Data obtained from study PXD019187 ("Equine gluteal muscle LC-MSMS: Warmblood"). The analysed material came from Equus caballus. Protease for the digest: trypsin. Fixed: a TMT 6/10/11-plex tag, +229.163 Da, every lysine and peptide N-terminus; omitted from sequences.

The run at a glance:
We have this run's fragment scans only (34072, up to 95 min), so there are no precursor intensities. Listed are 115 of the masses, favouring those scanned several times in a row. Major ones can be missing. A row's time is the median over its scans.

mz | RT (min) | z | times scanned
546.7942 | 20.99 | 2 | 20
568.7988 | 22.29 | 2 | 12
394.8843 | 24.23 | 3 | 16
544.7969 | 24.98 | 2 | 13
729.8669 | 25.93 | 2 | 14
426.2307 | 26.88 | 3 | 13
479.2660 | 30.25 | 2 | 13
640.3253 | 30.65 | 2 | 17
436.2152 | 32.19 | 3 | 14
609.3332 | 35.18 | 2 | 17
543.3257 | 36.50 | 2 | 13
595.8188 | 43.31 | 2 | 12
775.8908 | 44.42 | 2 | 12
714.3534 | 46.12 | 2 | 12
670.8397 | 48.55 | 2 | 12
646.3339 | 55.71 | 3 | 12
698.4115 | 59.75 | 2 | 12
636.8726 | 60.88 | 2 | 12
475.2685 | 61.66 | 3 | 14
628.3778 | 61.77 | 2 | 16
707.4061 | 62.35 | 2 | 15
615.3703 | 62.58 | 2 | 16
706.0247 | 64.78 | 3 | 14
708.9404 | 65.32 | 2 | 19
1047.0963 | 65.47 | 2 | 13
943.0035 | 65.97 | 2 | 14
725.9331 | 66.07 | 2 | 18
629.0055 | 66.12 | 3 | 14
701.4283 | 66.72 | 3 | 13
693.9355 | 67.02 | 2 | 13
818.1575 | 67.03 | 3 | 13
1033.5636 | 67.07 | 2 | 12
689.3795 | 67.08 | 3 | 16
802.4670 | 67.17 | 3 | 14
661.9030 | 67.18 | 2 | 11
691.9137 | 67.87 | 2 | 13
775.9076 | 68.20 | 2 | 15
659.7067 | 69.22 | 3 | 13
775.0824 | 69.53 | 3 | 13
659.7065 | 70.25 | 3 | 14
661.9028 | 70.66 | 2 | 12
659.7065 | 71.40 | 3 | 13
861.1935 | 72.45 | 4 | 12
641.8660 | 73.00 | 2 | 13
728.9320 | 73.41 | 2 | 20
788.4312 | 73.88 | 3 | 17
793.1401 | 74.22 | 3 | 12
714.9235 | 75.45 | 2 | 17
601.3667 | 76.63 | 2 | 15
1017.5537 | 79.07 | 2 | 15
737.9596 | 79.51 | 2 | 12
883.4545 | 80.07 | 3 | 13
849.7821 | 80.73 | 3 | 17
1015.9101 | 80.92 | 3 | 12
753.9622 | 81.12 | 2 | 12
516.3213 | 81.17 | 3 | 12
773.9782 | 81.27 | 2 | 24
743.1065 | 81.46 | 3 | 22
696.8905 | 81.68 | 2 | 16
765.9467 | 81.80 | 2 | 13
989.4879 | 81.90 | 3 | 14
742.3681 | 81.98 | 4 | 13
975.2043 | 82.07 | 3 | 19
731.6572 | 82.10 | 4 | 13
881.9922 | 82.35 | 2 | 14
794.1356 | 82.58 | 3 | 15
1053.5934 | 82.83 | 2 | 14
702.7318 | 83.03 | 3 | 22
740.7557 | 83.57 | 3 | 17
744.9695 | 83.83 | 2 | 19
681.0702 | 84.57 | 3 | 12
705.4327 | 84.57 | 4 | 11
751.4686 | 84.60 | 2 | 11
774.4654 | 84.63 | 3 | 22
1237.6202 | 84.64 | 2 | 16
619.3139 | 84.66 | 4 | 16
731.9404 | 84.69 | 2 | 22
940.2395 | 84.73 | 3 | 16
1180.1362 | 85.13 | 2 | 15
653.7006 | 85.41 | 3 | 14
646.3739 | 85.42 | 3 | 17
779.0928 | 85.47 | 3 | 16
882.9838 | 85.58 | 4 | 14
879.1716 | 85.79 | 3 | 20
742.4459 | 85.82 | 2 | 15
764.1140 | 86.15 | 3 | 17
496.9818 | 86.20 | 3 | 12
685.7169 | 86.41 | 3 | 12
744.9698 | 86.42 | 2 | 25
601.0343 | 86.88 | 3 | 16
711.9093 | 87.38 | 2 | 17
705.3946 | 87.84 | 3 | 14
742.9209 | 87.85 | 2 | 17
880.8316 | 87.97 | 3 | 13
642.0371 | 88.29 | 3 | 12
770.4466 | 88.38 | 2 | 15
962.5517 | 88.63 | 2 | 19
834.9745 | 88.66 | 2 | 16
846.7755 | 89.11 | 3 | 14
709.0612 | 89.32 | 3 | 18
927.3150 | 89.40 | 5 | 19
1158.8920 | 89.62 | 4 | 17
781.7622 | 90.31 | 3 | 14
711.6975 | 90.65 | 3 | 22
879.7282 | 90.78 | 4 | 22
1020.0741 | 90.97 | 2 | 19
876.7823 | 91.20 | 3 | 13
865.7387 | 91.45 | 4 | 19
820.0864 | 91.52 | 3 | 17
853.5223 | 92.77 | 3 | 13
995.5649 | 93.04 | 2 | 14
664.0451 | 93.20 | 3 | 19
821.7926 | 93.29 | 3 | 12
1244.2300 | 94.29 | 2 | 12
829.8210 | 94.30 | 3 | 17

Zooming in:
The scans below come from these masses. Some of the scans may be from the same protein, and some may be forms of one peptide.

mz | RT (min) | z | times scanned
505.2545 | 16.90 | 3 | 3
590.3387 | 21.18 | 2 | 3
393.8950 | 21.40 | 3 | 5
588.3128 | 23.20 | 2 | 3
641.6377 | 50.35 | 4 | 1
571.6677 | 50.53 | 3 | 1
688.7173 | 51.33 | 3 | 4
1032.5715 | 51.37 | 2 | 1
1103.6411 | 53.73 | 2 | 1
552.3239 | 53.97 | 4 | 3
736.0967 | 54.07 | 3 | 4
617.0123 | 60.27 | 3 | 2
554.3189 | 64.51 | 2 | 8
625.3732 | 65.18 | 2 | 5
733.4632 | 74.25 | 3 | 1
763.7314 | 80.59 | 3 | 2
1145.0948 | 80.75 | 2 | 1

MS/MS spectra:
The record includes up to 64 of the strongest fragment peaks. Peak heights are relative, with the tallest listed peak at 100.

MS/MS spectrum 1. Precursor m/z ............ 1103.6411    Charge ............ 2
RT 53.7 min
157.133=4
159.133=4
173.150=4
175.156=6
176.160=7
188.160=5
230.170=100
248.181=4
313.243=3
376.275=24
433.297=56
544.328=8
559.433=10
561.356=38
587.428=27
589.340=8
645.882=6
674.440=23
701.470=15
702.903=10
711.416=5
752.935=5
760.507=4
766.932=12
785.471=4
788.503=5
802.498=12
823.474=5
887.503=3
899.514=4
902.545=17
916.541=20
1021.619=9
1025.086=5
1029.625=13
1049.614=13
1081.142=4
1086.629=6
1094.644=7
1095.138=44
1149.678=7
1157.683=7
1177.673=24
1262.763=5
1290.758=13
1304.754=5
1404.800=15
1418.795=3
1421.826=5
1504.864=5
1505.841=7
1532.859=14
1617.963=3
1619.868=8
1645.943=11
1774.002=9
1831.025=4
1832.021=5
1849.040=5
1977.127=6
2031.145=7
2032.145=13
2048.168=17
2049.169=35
Possible sequences:
  KNSNFQLNQLQGK [secure]
Protein: Serotransferrin (TF, P27425)
Fragment ions: cleaved tag (230.170); y2 (433.297); prec-NH3++ (1095.138); y3 (561.356); b1 (587.428); b6 (1177.673); y1 (376.275); y4 (674.440); y6 (916.541); b4 (902.545); b2 (701.470); b8 (1404.800); b9 (1532.859); b5 (1049.614); y7 (1029.625); b7 (1290.758); b9++ (766.932); y5 (802.498); b10 (1645.943); b8++ (702.903); a1 (559.433); a5 (1021.619); b11 (1774.002); y3-NH3 (544.328); y12 (1619.868); b6++ (589.340); a6 (1149.678); prec-H2O++ (1094.644); y8 (1157.683); b7++ (645.882); y9 (1304.754); b3 (788.503); b12 isotope (1832.021); a9 (1504.864); b10++ (823.474); a7 (1262.763); y5-NH3 (785.471); a3 (760.507); y6-NH3 (899.514); b12 (1831.025); y10 (1418.795); b11++ (887.503)

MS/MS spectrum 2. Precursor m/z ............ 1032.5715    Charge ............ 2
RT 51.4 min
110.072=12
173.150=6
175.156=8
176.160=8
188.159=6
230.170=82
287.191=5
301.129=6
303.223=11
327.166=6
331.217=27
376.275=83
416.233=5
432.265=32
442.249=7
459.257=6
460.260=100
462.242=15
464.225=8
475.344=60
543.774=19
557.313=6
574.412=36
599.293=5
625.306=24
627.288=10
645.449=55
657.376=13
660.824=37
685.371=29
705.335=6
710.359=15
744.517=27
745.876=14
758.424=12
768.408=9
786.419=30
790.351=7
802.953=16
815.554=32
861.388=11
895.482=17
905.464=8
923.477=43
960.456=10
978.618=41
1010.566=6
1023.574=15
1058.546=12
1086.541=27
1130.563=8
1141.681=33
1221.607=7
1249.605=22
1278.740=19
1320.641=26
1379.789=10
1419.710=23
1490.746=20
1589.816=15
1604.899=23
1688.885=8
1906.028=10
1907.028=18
Possible sequences:
  TEPQTHYYAVAVVK [secure]
Protein: Serotransferrin (TF, P27425)
Fragment ions: b2 (460.260); y1 (376.275); cleaved tag (230.170); y2 (475.344); y4 (645.449); b6 (923.477); y7 (978.618); b9++ (660.824); y3 (574.412); y8 (1141.681); a2 (432.265); y6 (815.554); b5 (786.419); b4 (685.371); b7 (1086.541); y5 (744.517); b1 (331.217); b9 (1320.641); b8++ (625.306); y12 (1604.899); b10 (1419.710); b8 (1249.605); b11 (1490.746); y9 (1278.740); b7++ (543.774); a6 (895.482); y12++ (802.953); b10++ (710.359); prec-H2O++ (1023.574); b12 (1589.816); b11++ (745.876); a4 (657.376); a5 (758.424); a7 (1058.546); immonium H (110.072); a1 (303.223); y10 (1379.789); int(PQTHY) (627.288); b5-H2O (768.408); b13 (1688.885); int(PQTH) (464.225); b6-H2O (905.464); int(PQTHYY) (790.351); b2-H2O (442.249); a8 (1221.607); b3 (557.313); int(HY) (301.129); int(PQT) (327.166)

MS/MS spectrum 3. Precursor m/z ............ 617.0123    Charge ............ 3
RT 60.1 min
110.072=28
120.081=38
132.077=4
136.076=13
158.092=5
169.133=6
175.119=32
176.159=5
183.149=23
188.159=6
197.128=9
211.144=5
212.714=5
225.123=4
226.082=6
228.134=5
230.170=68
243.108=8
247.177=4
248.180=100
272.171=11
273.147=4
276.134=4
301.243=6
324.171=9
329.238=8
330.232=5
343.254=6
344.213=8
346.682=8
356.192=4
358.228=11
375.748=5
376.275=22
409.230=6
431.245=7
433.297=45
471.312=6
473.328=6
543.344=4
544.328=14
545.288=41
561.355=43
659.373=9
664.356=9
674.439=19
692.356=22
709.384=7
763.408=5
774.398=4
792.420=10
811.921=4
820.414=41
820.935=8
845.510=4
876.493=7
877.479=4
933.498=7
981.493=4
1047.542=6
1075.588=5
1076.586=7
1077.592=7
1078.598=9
Relative to scan 1, the neutral mass is about 357.25 Da lighter. The peaks in common include scan 1's y1, y2, y3 and y4. Moved by the same mass: scan 1's b2 to 344.213 (b1 here), b3 to 431.245 (b2 here), b4 to 545.288 (b3 here), b5 to 692.356 (b4 here), b6 to 820.414 (b5 here).
Possible sequences:
  NSNFQLNQLQGK [secure]
Protein: Serotransferrin (TF, P27425)
Fragment ions: cleaved tag (230.170); y2 (433.297); y3 (561.355); b5 (820.414); b3 (545.288); immonium F (120.081); b4 (692.356); y1 (376.275); y4 (674.439); y3-NH3 (544.328); a5 (792.420); a4 (664.356); b1 (344.213); b2 (431.245); b6 (933.498); b7 (1047.542); int(QLN) (356.192); y3-H2O (543.344)

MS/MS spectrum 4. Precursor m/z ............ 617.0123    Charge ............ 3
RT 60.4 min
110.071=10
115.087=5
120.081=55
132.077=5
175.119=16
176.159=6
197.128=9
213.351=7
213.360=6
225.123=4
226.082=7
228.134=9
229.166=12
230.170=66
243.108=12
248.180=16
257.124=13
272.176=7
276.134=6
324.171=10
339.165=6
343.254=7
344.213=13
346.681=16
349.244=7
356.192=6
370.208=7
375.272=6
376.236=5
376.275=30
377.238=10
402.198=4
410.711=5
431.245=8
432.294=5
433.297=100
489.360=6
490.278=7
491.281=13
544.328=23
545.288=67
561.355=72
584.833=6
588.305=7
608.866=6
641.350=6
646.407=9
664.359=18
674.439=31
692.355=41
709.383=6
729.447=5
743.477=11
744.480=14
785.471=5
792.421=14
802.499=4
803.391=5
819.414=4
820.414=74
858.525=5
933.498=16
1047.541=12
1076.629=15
Same precursor as scan 3 and at about the same time. The peaks in common include that scan's b4, b5, b6, b7, y1, y2, y3 and y4.
Possible sequences:
  NSNFQLNQLQGK [secure]
Protein: Serotransferrin (TF, P27425)
Fragment ions: y2 (433.297); b5 (820.414); y3 (561.355); b3 (545.288); cleaved tag (230.170); immonium F (120.081); b4 (692.355); y4 (674.439); y1 (376.275); y3-NH3 (544.328); a4 (664.359); b6 (933.498); a5 (792.421); b1 (344.213); b7 (1047.541); int(NQ) (243.108); int(LN) (228.134); b2 (431.245); int(QLQ) (370.208); int(QLN) (356.192); int(FQ) (276.134); y5-NH3 (785.471); b5-NH3 (803.391); y5 (802.499)

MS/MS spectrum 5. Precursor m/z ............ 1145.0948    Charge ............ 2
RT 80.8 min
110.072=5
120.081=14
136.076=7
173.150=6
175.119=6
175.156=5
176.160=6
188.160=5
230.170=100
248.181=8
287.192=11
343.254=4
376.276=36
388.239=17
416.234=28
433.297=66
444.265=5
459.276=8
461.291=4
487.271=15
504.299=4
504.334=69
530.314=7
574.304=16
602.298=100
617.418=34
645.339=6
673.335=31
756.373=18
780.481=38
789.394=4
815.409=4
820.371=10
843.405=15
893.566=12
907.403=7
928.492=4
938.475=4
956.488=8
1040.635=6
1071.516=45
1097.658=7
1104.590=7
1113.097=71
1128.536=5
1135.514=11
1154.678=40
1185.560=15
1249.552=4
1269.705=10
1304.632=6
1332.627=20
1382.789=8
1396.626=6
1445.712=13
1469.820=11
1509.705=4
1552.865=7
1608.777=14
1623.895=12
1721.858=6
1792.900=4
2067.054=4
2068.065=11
Possible sequences:
  GEADAM(ox)SLDGGFIYIAGK [secure]
Protein: Serotransferrin (TF, P27425)
Fragment ions: cleaved tag (230.170); b4 (602.298); prec-CH4SO++ (1113.097); y3 (504.334); y2 (433.297); b9-CH4SO (1071.516); y9 (1154.678); y5 (780.481); y1 (376.276); y4 (617.418); b5 (673.335); b2 (416.234); b12-CH4SO (1332.627); b6-CH4SO (756.373); a2 (388.239); a4 (574.304); b3 (487.271); b11-CH4SO (1185.560); b7-CH4SO (843.405); immonium F (120.081); b14-CH4SO (1608.777); b13-CH4SO (1445.712); y6 (893.566); y14-CH4SO (1623.895); y12 (1469.820); b1 (287.192); b9 (1135.514); y10 (1269.705); b6 (820.371); y11 (1382.789); b8-CH4SO (956.488); a3 (459.276); immonium Y (136.076); y8 (1097.658); y13-CH4SO (1552.865); b7 (907.403); b15-CH4SO (1721.858); b12 (1396.626); y7 (1040.635); a5 (645.339); b10-CH4SO (1128.536); b11 (1249.552); b16-CH4SO (1792.900); b13 (1509.705)

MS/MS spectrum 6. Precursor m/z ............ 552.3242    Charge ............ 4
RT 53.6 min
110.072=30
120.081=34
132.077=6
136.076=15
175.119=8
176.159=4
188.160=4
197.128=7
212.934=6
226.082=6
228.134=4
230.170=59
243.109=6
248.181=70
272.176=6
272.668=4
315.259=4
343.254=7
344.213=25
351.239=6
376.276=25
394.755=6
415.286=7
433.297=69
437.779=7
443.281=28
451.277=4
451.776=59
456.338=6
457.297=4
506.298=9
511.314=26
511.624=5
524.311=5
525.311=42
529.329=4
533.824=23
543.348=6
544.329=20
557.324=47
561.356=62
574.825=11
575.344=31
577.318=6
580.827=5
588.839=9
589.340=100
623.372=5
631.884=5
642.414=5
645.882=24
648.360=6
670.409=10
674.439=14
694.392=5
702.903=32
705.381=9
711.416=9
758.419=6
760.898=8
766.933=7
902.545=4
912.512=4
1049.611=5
Same neutral mass as scan 1, in a different charge state and at about the same time. Shared peaks include that scan's b6++, b7++, b8++, b9++, y1, y2, y3 and y4.
Possible sequences:
  KNSNFQLNQLQGK [secure]
Protein: Serotransferrin (TF, P27425)
Fragment ions: b6++ (589.340); y2 (433.297); y3 (561.356); cleaved tag (230.170); b4++ (451.776); b5++ (525.311); immonium F (120.081); b8++ (702.903); y1 (376.276); b7++ (645.882); y3-NH3 (544.329); y4 (674.439); y2-H2O (415.286); b9++ (766.933); b3++ (394.755); y3-H2O (543.348); int(NQ) (243.109); b9-NH3++ (758.419); b2++ (351.239); b6-NH3++ (580.827); b8-NH3++ (694.392); b5 (1049.611); int(LN) (228.134); y3-NH3++ (272.668); b4 (902.545)

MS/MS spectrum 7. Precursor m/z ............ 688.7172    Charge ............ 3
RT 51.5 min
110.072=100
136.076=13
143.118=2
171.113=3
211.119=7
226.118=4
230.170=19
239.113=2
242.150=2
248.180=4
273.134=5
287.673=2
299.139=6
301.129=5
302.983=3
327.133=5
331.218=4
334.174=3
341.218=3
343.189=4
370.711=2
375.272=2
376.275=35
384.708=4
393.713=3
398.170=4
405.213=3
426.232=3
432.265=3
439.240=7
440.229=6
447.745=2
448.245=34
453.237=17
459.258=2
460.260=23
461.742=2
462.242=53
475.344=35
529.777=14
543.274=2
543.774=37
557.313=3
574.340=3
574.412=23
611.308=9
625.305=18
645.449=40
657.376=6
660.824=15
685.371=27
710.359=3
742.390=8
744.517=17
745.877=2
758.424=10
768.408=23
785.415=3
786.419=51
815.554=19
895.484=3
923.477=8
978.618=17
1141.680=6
Same neutral mass as scan 2, in a different charge state and at about the same time. The peaks in common include that scan's y1, y2, y3, y4, y5, y6, y7 and y8.
Possible sequences:
  TEPQTHYYAVAVVK [secure]
Protein: Serotransferrin (TF, P27425)
Fragment ions: immonium H (110.072); b6++ (462.242); b5 (786.419); y4 (645.449); b7++ (543.774); y2 (475.344); y1 (376.275); b4 (685.371); b5-H2O (768.408); y3 (574.412); b2 (460.260); y6 (815.554); cleaved tag (230.170); b8++ (625.305); y5 (744.517); y7 (978.618); b6-H2O++ (453.237); b9++ (660.824); immonium Y (136.076); a5 (758.424); b6 (923.477); int(TH-CO) (211.119); y8 (1141.680); int(YY-CO) (299.139); a4 (657.376); int(HY) (301.129); int(HY-CO) (273.134); int(YY) (327.133); int(YYA) (398.170); b1 (331.218); int(PQ) (226.118); a6 (895.484); int(YAV) (334.174); int(AV) (171.113); b10++ (710.359); int(YAVA) (405.213); int(AVAV) (341.218); a2 (432.265); b3 (557.313); int(AVA) (242.150); int(AV-CO) (143.118); int(TH) (239.113); b11++ (745.877)

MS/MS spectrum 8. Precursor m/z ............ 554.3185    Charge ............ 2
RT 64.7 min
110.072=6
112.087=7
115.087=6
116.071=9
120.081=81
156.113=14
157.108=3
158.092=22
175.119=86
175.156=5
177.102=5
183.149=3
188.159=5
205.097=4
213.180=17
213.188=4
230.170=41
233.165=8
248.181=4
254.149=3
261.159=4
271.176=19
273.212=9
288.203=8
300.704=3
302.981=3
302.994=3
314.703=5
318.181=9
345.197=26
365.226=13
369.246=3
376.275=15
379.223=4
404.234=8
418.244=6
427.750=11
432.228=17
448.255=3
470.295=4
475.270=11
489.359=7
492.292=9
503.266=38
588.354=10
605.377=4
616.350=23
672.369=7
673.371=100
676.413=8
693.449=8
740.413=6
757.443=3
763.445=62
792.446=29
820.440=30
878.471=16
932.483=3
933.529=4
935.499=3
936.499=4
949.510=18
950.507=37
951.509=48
Possible sequences:
  DSALGFLR [secure]
Protein: Serotransferrin (TF, P27425)
Fragment ions: b5 (673.371); y1 (175.119); immonium F (120.081); y7 (763.445); cleaved tag (230.170); b3 (503.266); b6 (820.440); a6 (792.446); b1 (345.197); b4 (616.350); y1-NH3 (158.092); y2-NH3 (271.176); b2 (432.228); a3 (475.270); y5-NH3 (588.354); int(LGF) (318.181); y4 (492.292); int(FL-CO) (233.165); a2 (404.234); y2 (288.203); y6 (676.413); immonium R-NH3 (112.087); y3-NH3 (418.244); int(GF-CO) (177.102); int(GF) (205.097); y5 (605.377); int(FL) (261.159); b7 (933.529); y1-H2O (157.108)

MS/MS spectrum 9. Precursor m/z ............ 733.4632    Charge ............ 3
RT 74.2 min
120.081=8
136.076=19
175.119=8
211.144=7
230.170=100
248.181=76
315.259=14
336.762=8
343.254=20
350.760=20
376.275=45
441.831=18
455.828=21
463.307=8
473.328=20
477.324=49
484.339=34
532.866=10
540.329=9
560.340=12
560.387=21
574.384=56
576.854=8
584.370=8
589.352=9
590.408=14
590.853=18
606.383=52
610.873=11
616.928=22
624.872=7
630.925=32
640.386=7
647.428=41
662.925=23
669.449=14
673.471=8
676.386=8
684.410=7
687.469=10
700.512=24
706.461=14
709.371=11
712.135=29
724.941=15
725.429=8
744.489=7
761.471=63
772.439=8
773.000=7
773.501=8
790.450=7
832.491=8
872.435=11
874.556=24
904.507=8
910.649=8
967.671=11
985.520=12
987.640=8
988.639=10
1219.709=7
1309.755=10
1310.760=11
Possible sequences:
  IKPLGPM(ox)LLNGLTK [secure]
Protein: Proteasome adapter and scaffold protein ECM29 (ECPAS, A0A3Q2I8J5)
Fragment ions: cleaved tag (230.170); y5 (761.471); b7++ (606.383); y2 (477.324); y1 (376.275); y4 (647.428); b5++ (484.339); prec-CH4SO+++ (712.135); b2 (700.512); y6 (874.556); b8++ (662.925); b4++ (455.828); b1 (343.254); b2++ (350.760); a1 (315.259); y3 (590.408); b5 (967.671); b6++ (532.866); y7 isotope (988.639); b4 (910.649); y7 (987.640)

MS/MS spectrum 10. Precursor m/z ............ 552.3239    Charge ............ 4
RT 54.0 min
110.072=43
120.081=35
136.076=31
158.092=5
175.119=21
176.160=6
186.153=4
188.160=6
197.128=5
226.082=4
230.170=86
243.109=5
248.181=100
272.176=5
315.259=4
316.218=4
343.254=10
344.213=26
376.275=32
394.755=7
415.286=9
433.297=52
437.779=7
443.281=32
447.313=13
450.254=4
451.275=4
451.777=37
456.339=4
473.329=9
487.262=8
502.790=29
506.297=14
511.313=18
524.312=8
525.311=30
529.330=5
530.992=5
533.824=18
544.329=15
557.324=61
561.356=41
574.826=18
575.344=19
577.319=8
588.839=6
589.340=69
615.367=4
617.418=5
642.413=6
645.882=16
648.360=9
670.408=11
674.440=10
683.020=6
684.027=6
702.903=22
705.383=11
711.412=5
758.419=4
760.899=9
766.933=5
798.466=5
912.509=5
The same neutral mass as scan 1, at another charge and at about the same time. Recurring here: that scan's b6++, b7++, b8++, b9++, y1, y2, y3 and y4.
Possible sequences:
  KNSNFQLNQLQGK [secure]
Protein: Serotransferrin (TF, P27425)
Fragment ions: cleaved tag (230.170); b6++ (589.340); y2 (433.297); y3 (561.356); b4++ (451.777); immonium F (120.081); y1 (376.275); b5++ (525.311); b8++ (702.903); b7++ (645.882); y3-NH3 (544.329); y4 (674.440); y2-H2O (415.286); b3++ (394.755); b9++ (766.933); b9-NH3++ (758.419)

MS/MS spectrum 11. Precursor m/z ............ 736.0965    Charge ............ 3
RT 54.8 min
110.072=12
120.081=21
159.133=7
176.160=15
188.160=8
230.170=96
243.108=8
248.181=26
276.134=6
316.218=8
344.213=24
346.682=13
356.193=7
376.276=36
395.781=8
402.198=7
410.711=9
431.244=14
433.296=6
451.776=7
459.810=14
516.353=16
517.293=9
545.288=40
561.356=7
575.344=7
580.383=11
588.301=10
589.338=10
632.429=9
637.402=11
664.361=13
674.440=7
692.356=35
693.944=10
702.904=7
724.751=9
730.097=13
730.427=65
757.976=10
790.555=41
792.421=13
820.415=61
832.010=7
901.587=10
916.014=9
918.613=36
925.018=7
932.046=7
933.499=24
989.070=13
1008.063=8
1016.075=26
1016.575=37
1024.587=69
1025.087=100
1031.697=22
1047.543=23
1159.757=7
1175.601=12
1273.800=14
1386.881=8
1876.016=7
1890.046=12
Against scan 3, the neutral mass is about 357.25 Da heavier. Recurring here: that scan's b1, b2, b3, b4, b5, b6, b7 and y1. Shifted by that mass: scan 3's y2 to 790.555 (y3 here), y3 to 918.613 (y4 here), y4 to 1031.697 (y5 here).
Possible sequences:
  NSNFQLNQLQGKK [secure]
Protein: Serotransferrin (TF, P27425)
Fragment ions: cleaved tag (230.170); prec-NH3+++ (730.427); b5 (820.415); y3 (790.555); b3 (545.288); y4 (918.613); y1 (376.276); b4 (692.356); b6 (933.499); b1 (344.213); b7 (1047.543); y5 (1031.697); immonium F (120.081); y5++ (516.353); y4++ (459.810); y7 (1273.800); b2 (431.244); a4 (664.361); prec-H2O+++ (730.097); a5 (792.421); b8 (1175.601); y7++ (637.402); y6++ (580.383); y4-NH3 (901.587); y9++ (757.976); y8++ (693.944); a3 (517.293); b12++ (916.014); a1 (316.218); y8 (1386.881); y3++ (395.781); int(NQ) (243.108); int(QLN) (356.193); y6 (1159.757); y12++ (932.046); int(FQ) (276.134)

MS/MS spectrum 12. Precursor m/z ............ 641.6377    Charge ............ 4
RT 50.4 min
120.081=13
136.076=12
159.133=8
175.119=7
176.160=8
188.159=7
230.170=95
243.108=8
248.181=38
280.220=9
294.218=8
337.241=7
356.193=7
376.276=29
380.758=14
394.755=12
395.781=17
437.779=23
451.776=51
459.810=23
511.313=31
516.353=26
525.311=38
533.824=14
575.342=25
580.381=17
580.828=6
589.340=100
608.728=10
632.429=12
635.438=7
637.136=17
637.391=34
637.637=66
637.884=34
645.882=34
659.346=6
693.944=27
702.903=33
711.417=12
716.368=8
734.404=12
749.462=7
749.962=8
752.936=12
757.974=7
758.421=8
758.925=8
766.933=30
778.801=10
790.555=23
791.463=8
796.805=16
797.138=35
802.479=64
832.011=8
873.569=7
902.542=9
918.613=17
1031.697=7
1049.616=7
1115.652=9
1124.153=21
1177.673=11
Against scan 6, this peptide measures about 357.25 Da heavier. Shared peaks include scan 6's b4++, b5, b5++, b6++, b7++, b8++, b9++ and y1. Shifted by that mass: scan 6's y2 to 790.555 (y3 here), y3 to 918.613 (y4 here), y4 to 1031.697 (y5 here).
Possible sequences:
  KNSNFQLNQLQGKK [secure]
Protein: Serotransferrin (TF, P27425)
Fragment ions: b6++ (589.340); cleaved tag (230.170); prec-H2O++++ 2nd isotope (637.637); b4++ (451.776); b5++ (525.311); prec-H2O++++ 3rd isotope (637.884); prec-H2O++++ isotope (637.391); b7++ (645.882); b8++ (702.903); b9++ (766.933); y1 (376.276); y8++ (693.944); y5++ (516.353); y3 (790.555); y4++ (459.810); y6++ (580.381); prec-H2O++++ (637.136); y4 (918.613); y3++ (395.781); immonium F (120.081); b3++ (394.755); b6 (1177.673); b4 (902.542); b1++ (294.218); b9-NH3++ isotope (758.925); b9-NH3++ (758.421); int(NQ) (243.108); y9-NH3++ isotope (749.962); int(QLN) (356.193); y9++ (757.974); y5 (1031.697); b5 (1049.616); y9-NH3++ (749.462); b6-NH3++ (580.828)

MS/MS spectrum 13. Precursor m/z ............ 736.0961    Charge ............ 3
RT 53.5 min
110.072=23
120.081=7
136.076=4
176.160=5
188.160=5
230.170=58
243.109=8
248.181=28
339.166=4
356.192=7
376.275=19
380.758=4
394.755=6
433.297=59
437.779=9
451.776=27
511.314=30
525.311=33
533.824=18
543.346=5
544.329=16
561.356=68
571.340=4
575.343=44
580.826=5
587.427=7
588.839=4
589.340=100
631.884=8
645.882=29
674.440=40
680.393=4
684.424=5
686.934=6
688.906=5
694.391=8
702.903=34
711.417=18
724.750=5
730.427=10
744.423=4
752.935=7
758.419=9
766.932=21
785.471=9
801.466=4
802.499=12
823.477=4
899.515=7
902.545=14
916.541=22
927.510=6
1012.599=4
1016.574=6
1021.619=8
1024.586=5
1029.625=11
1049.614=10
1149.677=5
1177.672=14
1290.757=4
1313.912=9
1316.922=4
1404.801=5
Same neutral mass as scan 10, in a different charge state. Recurring here: scan 10's b6++, b7++, b8++, b9++, y1, y2, y3 and y4.
Possible sequences:
  KNSNFQLNQLQGK [secure]
Protein: Serotransferrin (TF, P27425)
Fragment ions: b6++ (589.340); y3 (561.356); y2 (433.297); cleaved tag (230.170); y4 (674.440); b8++ (702.903); b5++ (525.311); b7++ (645.882); b4++ (451.776); y6 (916.541); b9++ (766.932); y1 (376.275); y3-NH3 (544.329); b4 (902.545); b6 (1177.672); y5 (802.499); y7 (1029.625); prec-NH3+++ (730.427); b5 (1049.614); y5-NH3 (785.471); b9-NH3++ (758.419); b8-NH3++ (694.391); int(NQ) (243.109); a5 (1021.619); immonium F (120.081); b1 (587.427); int(QLN) (356.192); y6-NH3 (899.515); b3++ (394.755); y3-H2O (543.346); b8 (1404.801); a6 (1149.677); b6-NH3++ (580.826); b10++ (823.477); b7 (1290.757); y7-NH3 (1012.599)

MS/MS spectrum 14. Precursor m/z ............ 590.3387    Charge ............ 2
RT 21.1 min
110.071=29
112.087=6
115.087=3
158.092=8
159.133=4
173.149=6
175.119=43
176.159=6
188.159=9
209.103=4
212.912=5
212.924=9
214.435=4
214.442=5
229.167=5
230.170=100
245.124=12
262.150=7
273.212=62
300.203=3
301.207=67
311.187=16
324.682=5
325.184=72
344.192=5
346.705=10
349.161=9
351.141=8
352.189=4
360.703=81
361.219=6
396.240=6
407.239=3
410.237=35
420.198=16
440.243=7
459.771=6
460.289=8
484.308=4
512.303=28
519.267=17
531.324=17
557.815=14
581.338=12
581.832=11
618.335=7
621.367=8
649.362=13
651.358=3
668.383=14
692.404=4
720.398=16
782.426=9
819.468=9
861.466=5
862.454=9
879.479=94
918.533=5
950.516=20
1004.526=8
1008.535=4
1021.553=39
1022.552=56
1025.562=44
Possible sequences:
  APNHAVVSR [secure]
Protein: Serotransferrin (TF, P27425)
Fragment ions: cleaved tag (230.170); y8 (879.479); b5++ (360.703); b4++ (325.184); b1 (301.207); a1 (273.212); y1 (175.119); b6++ (410.237); immonium H (110.071); b3 (512.303); int(PNHAV) (519.267); y5 (531.324); b5 (720.398); int(PNHA) (420.198); y6 (668.383); b4 (649.362); prec-H2O++ (581.338); y2-NH3 (245.124); prec-NH3++ (581.832); y7 (782.426); int(PNH) (349.161); b6 (819.468); y8-NH3 (862.454); y1-NH3 (158.092); y4 (460.289); a4 (621.367); y2 (262.150); y8++ (440.243); int(PNHAVV) (618.335); y3 (361.219); b7++ (459.771); immonium R-NH3 (112.087); y3-NH3 (344.192); y8-H2O (861.466); b7 (918.533); b5-NH3++ (352.189); int(HA) (209.103); a5 (692.404); a3 (484.308); y6-NH3 (651.358); int(HAVV) (407.239)

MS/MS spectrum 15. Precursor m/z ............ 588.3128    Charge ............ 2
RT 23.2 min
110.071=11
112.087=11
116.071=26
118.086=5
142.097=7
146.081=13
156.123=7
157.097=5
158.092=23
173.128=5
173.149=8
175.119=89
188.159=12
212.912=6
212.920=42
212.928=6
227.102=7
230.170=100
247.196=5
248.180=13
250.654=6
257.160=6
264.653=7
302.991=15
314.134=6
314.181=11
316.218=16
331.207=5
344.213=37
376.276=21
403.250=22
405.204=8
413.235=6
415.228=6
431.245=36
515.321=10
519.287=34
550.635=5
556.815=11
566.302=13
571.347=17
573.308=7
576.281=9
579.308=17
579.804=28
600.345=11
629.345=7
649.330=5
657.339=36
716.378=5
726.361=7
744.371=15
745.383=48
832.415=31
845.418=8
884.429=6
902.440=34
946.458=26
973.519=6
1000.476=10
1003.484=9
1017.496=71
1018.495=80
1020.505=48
Possible sequences:
  NSPESTGVR [secure]
Protein: Proteasome adapter and scaffold protein ECM29 (ECPAS, A0A3Q2I8J5)
Fragment ions: cleaved tag (230.170); y1 (175.119); y7 (745.383); b1 (344.213); b2 (431.245); b4 (657.339); b7 (902.440); y5 (519.287); y8 (832.415); prec-NH3++ (579.804); y1-NH3 (158.092); a2 (403.250); prec-H2O++ (579.308); a1 (316.218); b5 (744.371); immonium R-NH3 (112.087); y3-NH3 (314.181); b6 (845.418); a4 (629.345); int(PE) (227.102); b5-H2O (726.361); b7-H2O (884.429); int(SPE) (314.134); b2-H2O (413.235); y2-NH3 (257.160); y4-NH3 (415.228); a5 (716.378); int(GV) (157.097); y3 (331.207)

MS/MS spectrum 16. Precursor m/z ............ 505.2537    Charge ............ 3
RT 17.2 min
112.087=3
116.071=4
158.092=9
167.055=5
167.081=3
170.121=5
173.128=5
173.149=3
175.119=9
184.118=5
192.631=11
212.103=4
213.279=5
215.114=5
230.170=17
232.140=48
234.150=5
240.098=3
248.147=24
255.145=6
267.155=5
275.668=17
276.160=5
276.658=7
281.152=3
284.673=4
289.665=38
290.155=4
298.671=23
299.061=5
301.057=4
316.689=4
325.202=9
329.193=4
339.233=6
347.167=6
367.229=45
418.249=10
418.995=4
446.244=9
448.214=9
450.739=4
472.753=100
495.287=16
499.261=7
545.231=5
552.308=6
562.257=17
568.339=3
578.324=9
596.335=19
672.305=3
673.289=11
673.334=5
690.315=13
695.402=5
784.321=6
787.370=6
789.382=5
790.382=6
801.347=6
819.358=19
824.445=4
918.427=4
Possible sequences:
  HQTVEQNTDGR [secure]
Protein: Serotransferrin (TF, P27425)
Fragment ions: y2 (232.140); b1 (367.229); b3-H2O++ (289.665); b2++ (248.147); b3++ (298.671); y7 (819.358); b3 (596.335); cleaved tag (230.170); y5 (562.257); b2 (495.287); y6 (690.315); y6-NH3 (673.289); b3-H2O (578.324); y4 (448.214); y1-NH3 (158.092); y1 (175.119); y7-H2O (801.347); a1 (339.233); y3 (347.167); y5-NH3 (545.231); b4 (695.402); b1++ (184.118); y2-NH3 (215.114); b5 (824.445); y8 (918.427); b3-NH3++ (290.155); y6-H2O (672.305); a3 (568.339); immonium R-NH3 (112.087)

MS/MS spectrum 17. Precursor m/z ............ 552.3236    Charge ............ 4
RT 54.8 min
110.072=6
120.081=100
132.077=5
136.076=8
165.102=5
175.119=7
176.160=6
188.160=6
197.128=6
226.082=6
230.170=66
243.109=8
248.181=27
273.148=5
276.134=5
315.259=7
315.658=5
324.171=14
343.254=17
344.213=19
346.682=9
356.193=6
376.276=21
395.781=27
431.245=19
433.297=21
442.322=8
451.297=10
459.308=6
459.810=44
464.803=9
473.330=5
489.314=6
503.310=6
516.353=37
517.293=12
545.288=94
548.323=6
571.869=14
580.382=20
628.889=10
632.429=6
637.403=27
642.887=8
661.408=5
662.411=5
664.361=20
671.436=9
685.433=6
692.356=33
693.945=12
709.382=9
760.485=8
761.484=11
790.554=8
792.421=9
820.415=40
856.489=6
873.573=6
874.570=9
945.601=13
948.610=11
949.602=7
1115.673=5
The same neutral mass as scan 11, at another charge and at about the same time. Recurring here: scan 11's y1, y3, y3++, y4++, y5++, y6++, y7++ and y8++.
Possible sequences:
  NSNFQLNQLQGKK [probable]
Protein: Serotransferrin (TF, P27425)
Fragment ions: immonium F (120.081); b3 (545.288); cleaved tag (230.170); y4++ (459.810); b5 (820.415); y5++ (516.353); b4 (692.356); y7++ (637.403); y3++ (395.781); y1 (376.276); y6++ (580.382); a4 (664.361); b2 (431.245); b1 (344.213); y6-NH3++ (571.869); y8++ (693.945); a3 (517.293); y7-NH3++ (628.889); y4-NH3++ (451.297); a5 (792.421); int(NQ) (243.109); y3 (790.554); int(QLN) (356.193); y8-NH3++ (685.433); int(FQ) (276.134)

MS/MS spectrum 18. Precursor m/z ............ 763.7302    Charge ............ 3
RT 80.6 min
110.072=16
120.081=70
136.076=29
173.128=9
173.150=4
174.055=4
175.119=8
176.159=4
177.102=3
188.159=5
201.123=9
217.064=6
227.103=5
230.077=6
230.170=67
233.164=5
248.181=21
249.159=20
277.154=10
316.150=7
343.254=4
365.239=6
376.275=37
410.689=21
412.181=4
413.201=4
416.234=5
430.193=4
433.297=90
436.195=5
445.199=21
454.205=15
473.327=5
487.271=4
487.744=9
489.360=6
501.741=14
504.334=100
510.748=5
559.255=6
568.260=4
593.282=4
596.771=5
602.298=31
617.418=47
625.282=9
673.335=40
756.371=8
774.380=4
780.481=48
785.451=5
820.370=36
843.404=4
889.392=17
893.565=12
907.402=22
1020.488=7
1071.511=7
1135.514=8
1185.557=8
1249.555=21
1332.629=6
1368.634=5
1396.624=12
The same neutral mass as scan 5, at another charge and at about the same time. The peaks in common include scan 5's b11, b12, y1, y2, y3, y4, y5 and y6.
Possible sequences:
  GEADAM(ox)SLDGGFIYIAGK [secure]
Protein: Serotransferrin (TF, P27425)
Fragment ions: y3 (504.334); y2 (433.297); immonium F (120.081); cleaved tag (230.170); y5 (780.481); y4 (617.418); b5 (673.335); y1 (376.275); b6 (820.370); b4 (602.298); immonium Y (136.076); b7 (907.402); b11 (1249.555); int(IY-CO) (249.159); b7-H2O (889.392); y6 (893.565); b12 (1396.624); int(IY) (277.154); int(SL) (201.123); int(SL-CO) (173.128); b9 (1135.514); b6-CH4SO (756.371); b11-CH4SO (1185.557); b8 (1020.488); int(SLD) (316.150); b9-CH4SO (1071.511); int(DGG) (230.077); b12-CH4SO (1332.629); a12 (1368.634); b2 (416.234); b3 (487.271); b7-CH4SO (843.404)

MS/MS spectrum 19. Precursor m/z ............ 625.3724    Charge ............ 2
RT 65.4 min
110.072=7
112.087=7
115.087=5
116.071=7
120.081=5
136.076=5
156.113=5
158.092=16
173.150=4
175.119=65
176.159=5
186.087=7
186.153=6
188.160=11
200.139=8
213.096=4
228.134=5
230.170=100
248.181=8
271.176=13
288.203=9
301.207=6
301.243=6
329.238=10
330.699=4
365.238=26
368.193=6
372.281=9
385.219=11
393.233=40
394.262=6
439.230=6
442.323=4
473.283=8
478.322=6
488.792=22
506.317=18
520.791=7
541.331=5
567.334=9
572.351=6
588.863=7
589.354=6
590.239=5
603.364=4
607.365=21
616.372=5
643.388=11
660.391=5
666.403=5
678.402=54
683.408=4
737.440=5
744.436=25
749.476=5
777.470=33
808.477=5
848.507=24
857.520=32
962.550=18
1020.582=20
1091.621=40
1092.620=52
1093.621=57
Possible sequences:
  YLTAVANLR [secure]
Protein: Serotransferrin (TF, P27425)
Fragment ions: cleaved tag (230.170); y1 (175.119); b4 (678.402); b1 (393.233); b5 (777.470); y8 (857.520); a1 (365.238); y7 (744.436); b6 (848.507); b3 (607.365); b2 (506.317); b7 (962.550); y1-NH3 (158.092); y2-NH3 (271.176); y6 (643.388); y3-NH3 (385.219); y2 (288.203); int(NL-CO) (200.139); y4 (473.283); immonium R-NH3 (112.087); int(AN) (186.087); y5 (572.351); b3-H2O (589.354); a2 (478.322); immonium Y (136.076); a5 (749.476); b4-H2O (660.391); prec-H2O++ (616.372); int(NL) (228.134)

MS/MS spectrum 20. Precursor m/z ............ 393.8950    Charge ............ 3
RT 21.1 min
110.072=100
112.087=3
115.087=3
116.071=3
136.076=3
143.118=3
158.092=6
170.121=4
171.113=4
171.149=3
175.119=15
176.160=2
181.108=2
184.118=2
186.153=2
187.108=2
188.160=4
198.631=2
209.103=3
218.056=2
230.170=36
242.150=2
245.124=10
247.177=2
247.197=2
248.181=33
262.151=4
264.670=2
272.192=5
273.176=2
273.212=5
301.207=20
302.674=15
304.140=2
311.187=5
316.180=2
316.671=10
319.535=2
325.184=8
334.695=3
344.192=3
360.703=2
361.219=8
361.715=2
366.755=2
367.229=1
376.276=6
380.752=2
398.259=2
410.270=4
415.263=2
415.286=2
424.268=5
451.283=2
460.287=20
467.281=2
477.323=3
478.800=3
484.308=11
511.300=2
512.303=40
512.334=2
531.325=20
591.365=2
Same neutral mass as scan 14, at another charge and at about the same time. Shared peaks include scan 14's b3, b4++, b5++, y1, y2, y3, y4 and y5.
Possible sequences:
  APNHAVVSR [secure]
Protein: Serotransferrin (TF, P27425)
Fragment ions: immonium H (110.072); b3 (512.303); cleaved tag (230.170); y5 (531.325); y4 (460.287); b1 (301.207); y1 (175.119); a3 (484.308); b4-NH3++ (316.671); y2-NH3 (245.124); y3 (361.219); b4++ (325.184); y1-NH3 (158.092); a1 (273.212); int(AV) (171.113); y2 (262.151); y3-NH3 (344.192); immonium R-NH3 (112.087); int(AV-CO) (143.118); y6++ (334.695); int(HA) (209.103); b5++ (360.703); b2 (398.259); b4-H2O++ (316.180); int(HA-CO) (181.108); int(VS) (187.108)

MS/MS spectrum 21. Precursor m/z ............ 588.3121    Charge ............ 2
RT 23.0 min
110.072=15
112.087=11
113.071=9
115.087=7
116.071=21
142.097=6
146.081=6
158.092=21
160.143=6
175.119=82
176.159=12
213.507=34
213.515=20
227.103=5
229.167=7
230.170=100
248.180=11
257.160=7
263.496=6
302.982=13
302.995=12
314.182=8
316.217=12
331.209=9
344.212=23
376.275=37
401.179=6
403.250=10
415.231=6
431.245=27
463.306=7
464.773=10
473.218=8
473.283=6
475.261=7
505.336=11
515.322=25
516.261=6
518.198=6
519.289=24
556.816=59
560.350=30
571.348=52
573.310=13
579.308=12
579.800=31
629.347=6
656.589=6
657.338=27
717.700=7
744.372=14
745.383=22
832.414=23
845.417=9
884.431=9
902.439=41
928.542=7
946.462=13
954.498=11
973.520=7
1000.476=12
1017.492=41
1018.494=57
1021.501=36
Same precursor as scan 15 and at about the same time. The peaks in common include that scan's b5, b6, b7, y1, y3, y5, y7 and y8.
Possible sequences:
  NSPESTGVR [secure]
Protein: Proteasome adapter and scaffold protein ECM29 (ECPAS, A0A3Q2I8J5)
Fragment ions: cleaved tag (230.170); y1 (175.119); b7 (902.439); prec-NH3++ (579.800); b4 (657.338); b2 (431.245); y5 (519.289); b1 (344.212); y8 (832.414); y7 (745.383); y1-NH3 (158.092); b5 (744.372); a1 (316.217); prec-H2O++ (579.308); immonium R-NH3 (112.087); a2 (403.250); b6 (845.417); b7-H2O (884.431); y3 (331.209); y3-NH3 (314.182); y2-NH3 (257.160); a4 (629.347); y4-NH3 (415.231)

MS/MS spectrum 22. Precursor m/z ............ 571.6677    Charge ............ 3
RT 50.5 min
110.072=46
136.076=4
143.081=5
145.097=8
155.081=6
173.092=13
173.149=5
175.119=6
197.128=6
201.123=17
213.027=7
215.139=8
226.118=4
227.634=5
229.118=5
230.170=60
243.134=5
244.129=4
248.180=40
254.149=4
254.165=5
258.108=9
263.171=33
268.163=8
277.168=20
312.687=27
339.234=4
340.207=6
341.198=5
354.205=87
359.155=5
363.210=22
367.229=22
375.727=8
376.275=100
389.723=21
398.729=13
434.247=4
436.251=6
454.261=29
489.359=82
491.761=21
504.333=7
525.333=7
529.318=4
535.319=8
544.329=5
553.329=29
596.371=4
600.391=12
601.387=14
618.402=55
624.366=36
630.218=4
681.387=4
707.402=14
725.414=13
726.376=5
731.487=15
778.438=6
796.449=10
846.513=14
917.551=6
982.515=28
Possible sequences:
  HSVATAADLELK [secure]
Protein: Proteasome adapter and scaffold protein ECM29 (ECPAS, A0A3Q2I8J5)
Fragment ions: y1 (376.275); b5-H2O++ (354.205); y2 (489.359); cleaved tag (230.170); y3 (618.402); immonium H (110.072); b4 (624.366); b2 (454.261); b3 (553.329); b8 (982.515); b4++ (312.687); b5++ (363.210); b1 (367.229); b6-H2O++ (389.723); b8++ (491.761); b3++ (277.168); int(DL-CO) (201.123); y4 (731.487); b5-H2O (707.402); y5 (846.513); b5 (725.414); int(AT) (173.092); b6++ (398.729); y3-H2O (600.391); b6 (796.449); int(AAD) (258.108); int(AT-CO) (145.097); b3-H2O++ (268.163); b3-H2O (535.319); int(LE-CO) (215.139); a3 (525.333); int(AT-H2O) (155.081); y6 (917.551); b6-H2O (778.438); b2-H2O (436.251); int(TAAD) (359.155); int(LE) (243.134); b2++ (227.634); int(DL) (229.118); int(AA) (143.081); int(ATA) (244.129); a1 (339.234); b7++ (434.247); int(ATA-H2O) (226.118); a4 (596.371)

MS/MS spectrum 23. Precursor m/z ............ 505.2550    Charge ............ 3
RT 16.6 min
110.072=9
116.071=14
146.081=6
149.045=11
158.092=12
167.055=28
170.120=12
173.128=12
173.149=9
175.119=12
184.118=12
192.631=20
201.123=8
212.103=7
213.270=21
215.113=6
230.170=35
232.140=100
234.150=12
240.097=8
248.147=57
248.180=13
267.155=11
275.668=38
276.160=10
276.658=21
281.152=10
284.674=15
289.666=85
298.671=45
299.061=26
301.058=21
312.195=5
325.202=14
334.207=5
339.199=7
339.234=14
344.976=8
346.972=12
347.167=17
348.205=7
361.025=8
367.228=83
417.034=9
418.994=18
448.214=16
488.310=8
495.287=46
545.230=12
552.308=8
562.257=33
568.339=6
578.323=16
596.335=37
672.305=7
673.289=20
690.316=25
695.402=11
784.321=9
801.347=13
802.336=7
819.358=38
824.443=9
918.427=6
Same precursor as scan 16. The peaks in common include that scan's y1, y2, y3, y4, y5, y6, y7 and y8.
Possible sequences:
  HQTVEQNTDGR [secure]
Protein: Serotransferrin (TF, P27425)
Fragment ions: y2 (232.140); b3-H2O++ (289.666); b1 (367.228); b2++ (248.147); b2 (495.287); b3++ (298.671); y7 (819.358); b3 (596.335); cleaved tag (230.170); y5 (562.257); y6 (690.316); y6-NH3 (673.289); y3 (347.167); b3-H2O (578.323); y4 (448.214); a1 (339.234); y7-H2O (801.347); y1-NH3 (158.092); y5-NH3 (545.230); y1 (175.119); int(TV-CO) (173.128); b1++ (184.118); b4 (695.402); b5 (824.443); immonium H (110.072); int(TV) (201.123); b4++ (348.205); y7-NH3 (802.336); y6-H2O (672.305); b4-H2O++ (339.199); y8 (918.427); y2-NH3 (215.113); a3 (568.339)

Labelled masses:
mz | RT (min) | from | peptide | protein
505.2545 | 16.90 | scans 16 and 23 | HQTVEQNTDGR | TF
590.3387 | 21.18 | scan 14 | APNHAVVSR | TF
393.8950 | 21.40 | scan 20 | APNHAVVSR | TF
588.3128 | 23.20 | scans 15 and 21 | NSPESTGVR | ECPAS
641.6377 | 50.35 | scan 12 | KNSNFQLNQLQGKK | TF
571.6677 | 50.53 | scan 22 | HSVATAADLELK | ECPAS
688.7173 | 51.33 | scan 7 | TEPQTHYYAVAVVK | TF
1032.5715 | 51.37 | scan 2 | TEPQTHYYAVAVVK | TF
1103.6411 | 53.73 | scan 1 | KNSNFQLNQLQGK | TF
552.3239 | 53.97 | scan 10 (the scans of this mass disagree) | KNSNFQLNQLQGK | TF
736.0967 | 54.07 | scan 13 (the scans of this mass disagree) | KNSNFQLNQLQGK | TF
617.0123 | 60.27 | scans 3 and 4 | NSNFQLNQLQGK | TF
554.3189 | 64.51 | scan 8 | DSALGFLR | TF
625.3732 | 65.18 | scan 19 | YLTAVANLR | TF
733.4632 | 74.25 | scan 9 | IKPLGPM(ox)LLNGLTK | ECPAS
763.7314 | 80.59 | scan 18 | GEADAM(ox)SLDGGFIYIAGK | TF
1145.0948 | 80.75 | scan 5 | GEADAM(ox)SLDGGFIYIAGK | TF

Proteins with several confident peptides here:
- Scans 1, 2, 3, 4, 5, 6, 7, 8, 10, 11, 12, 13, 14, 16, 17, 18, 19, 20 and 23: 10 peptides of Serotransferrin (TF, P27425). These scans cover residues 105-132, 318-325, 405-422, 562-572, 609-617 and 682-690 of its 706 residues.
- Scans 9, 15, 21 and 22: 3 peptides of Proteasome adapter and scaffold protein ECM29 (ECPAS, A0A3Q2I8J5). These scans cover residues 274-285, 391-404 and 1664-1672 of its 1844 residues.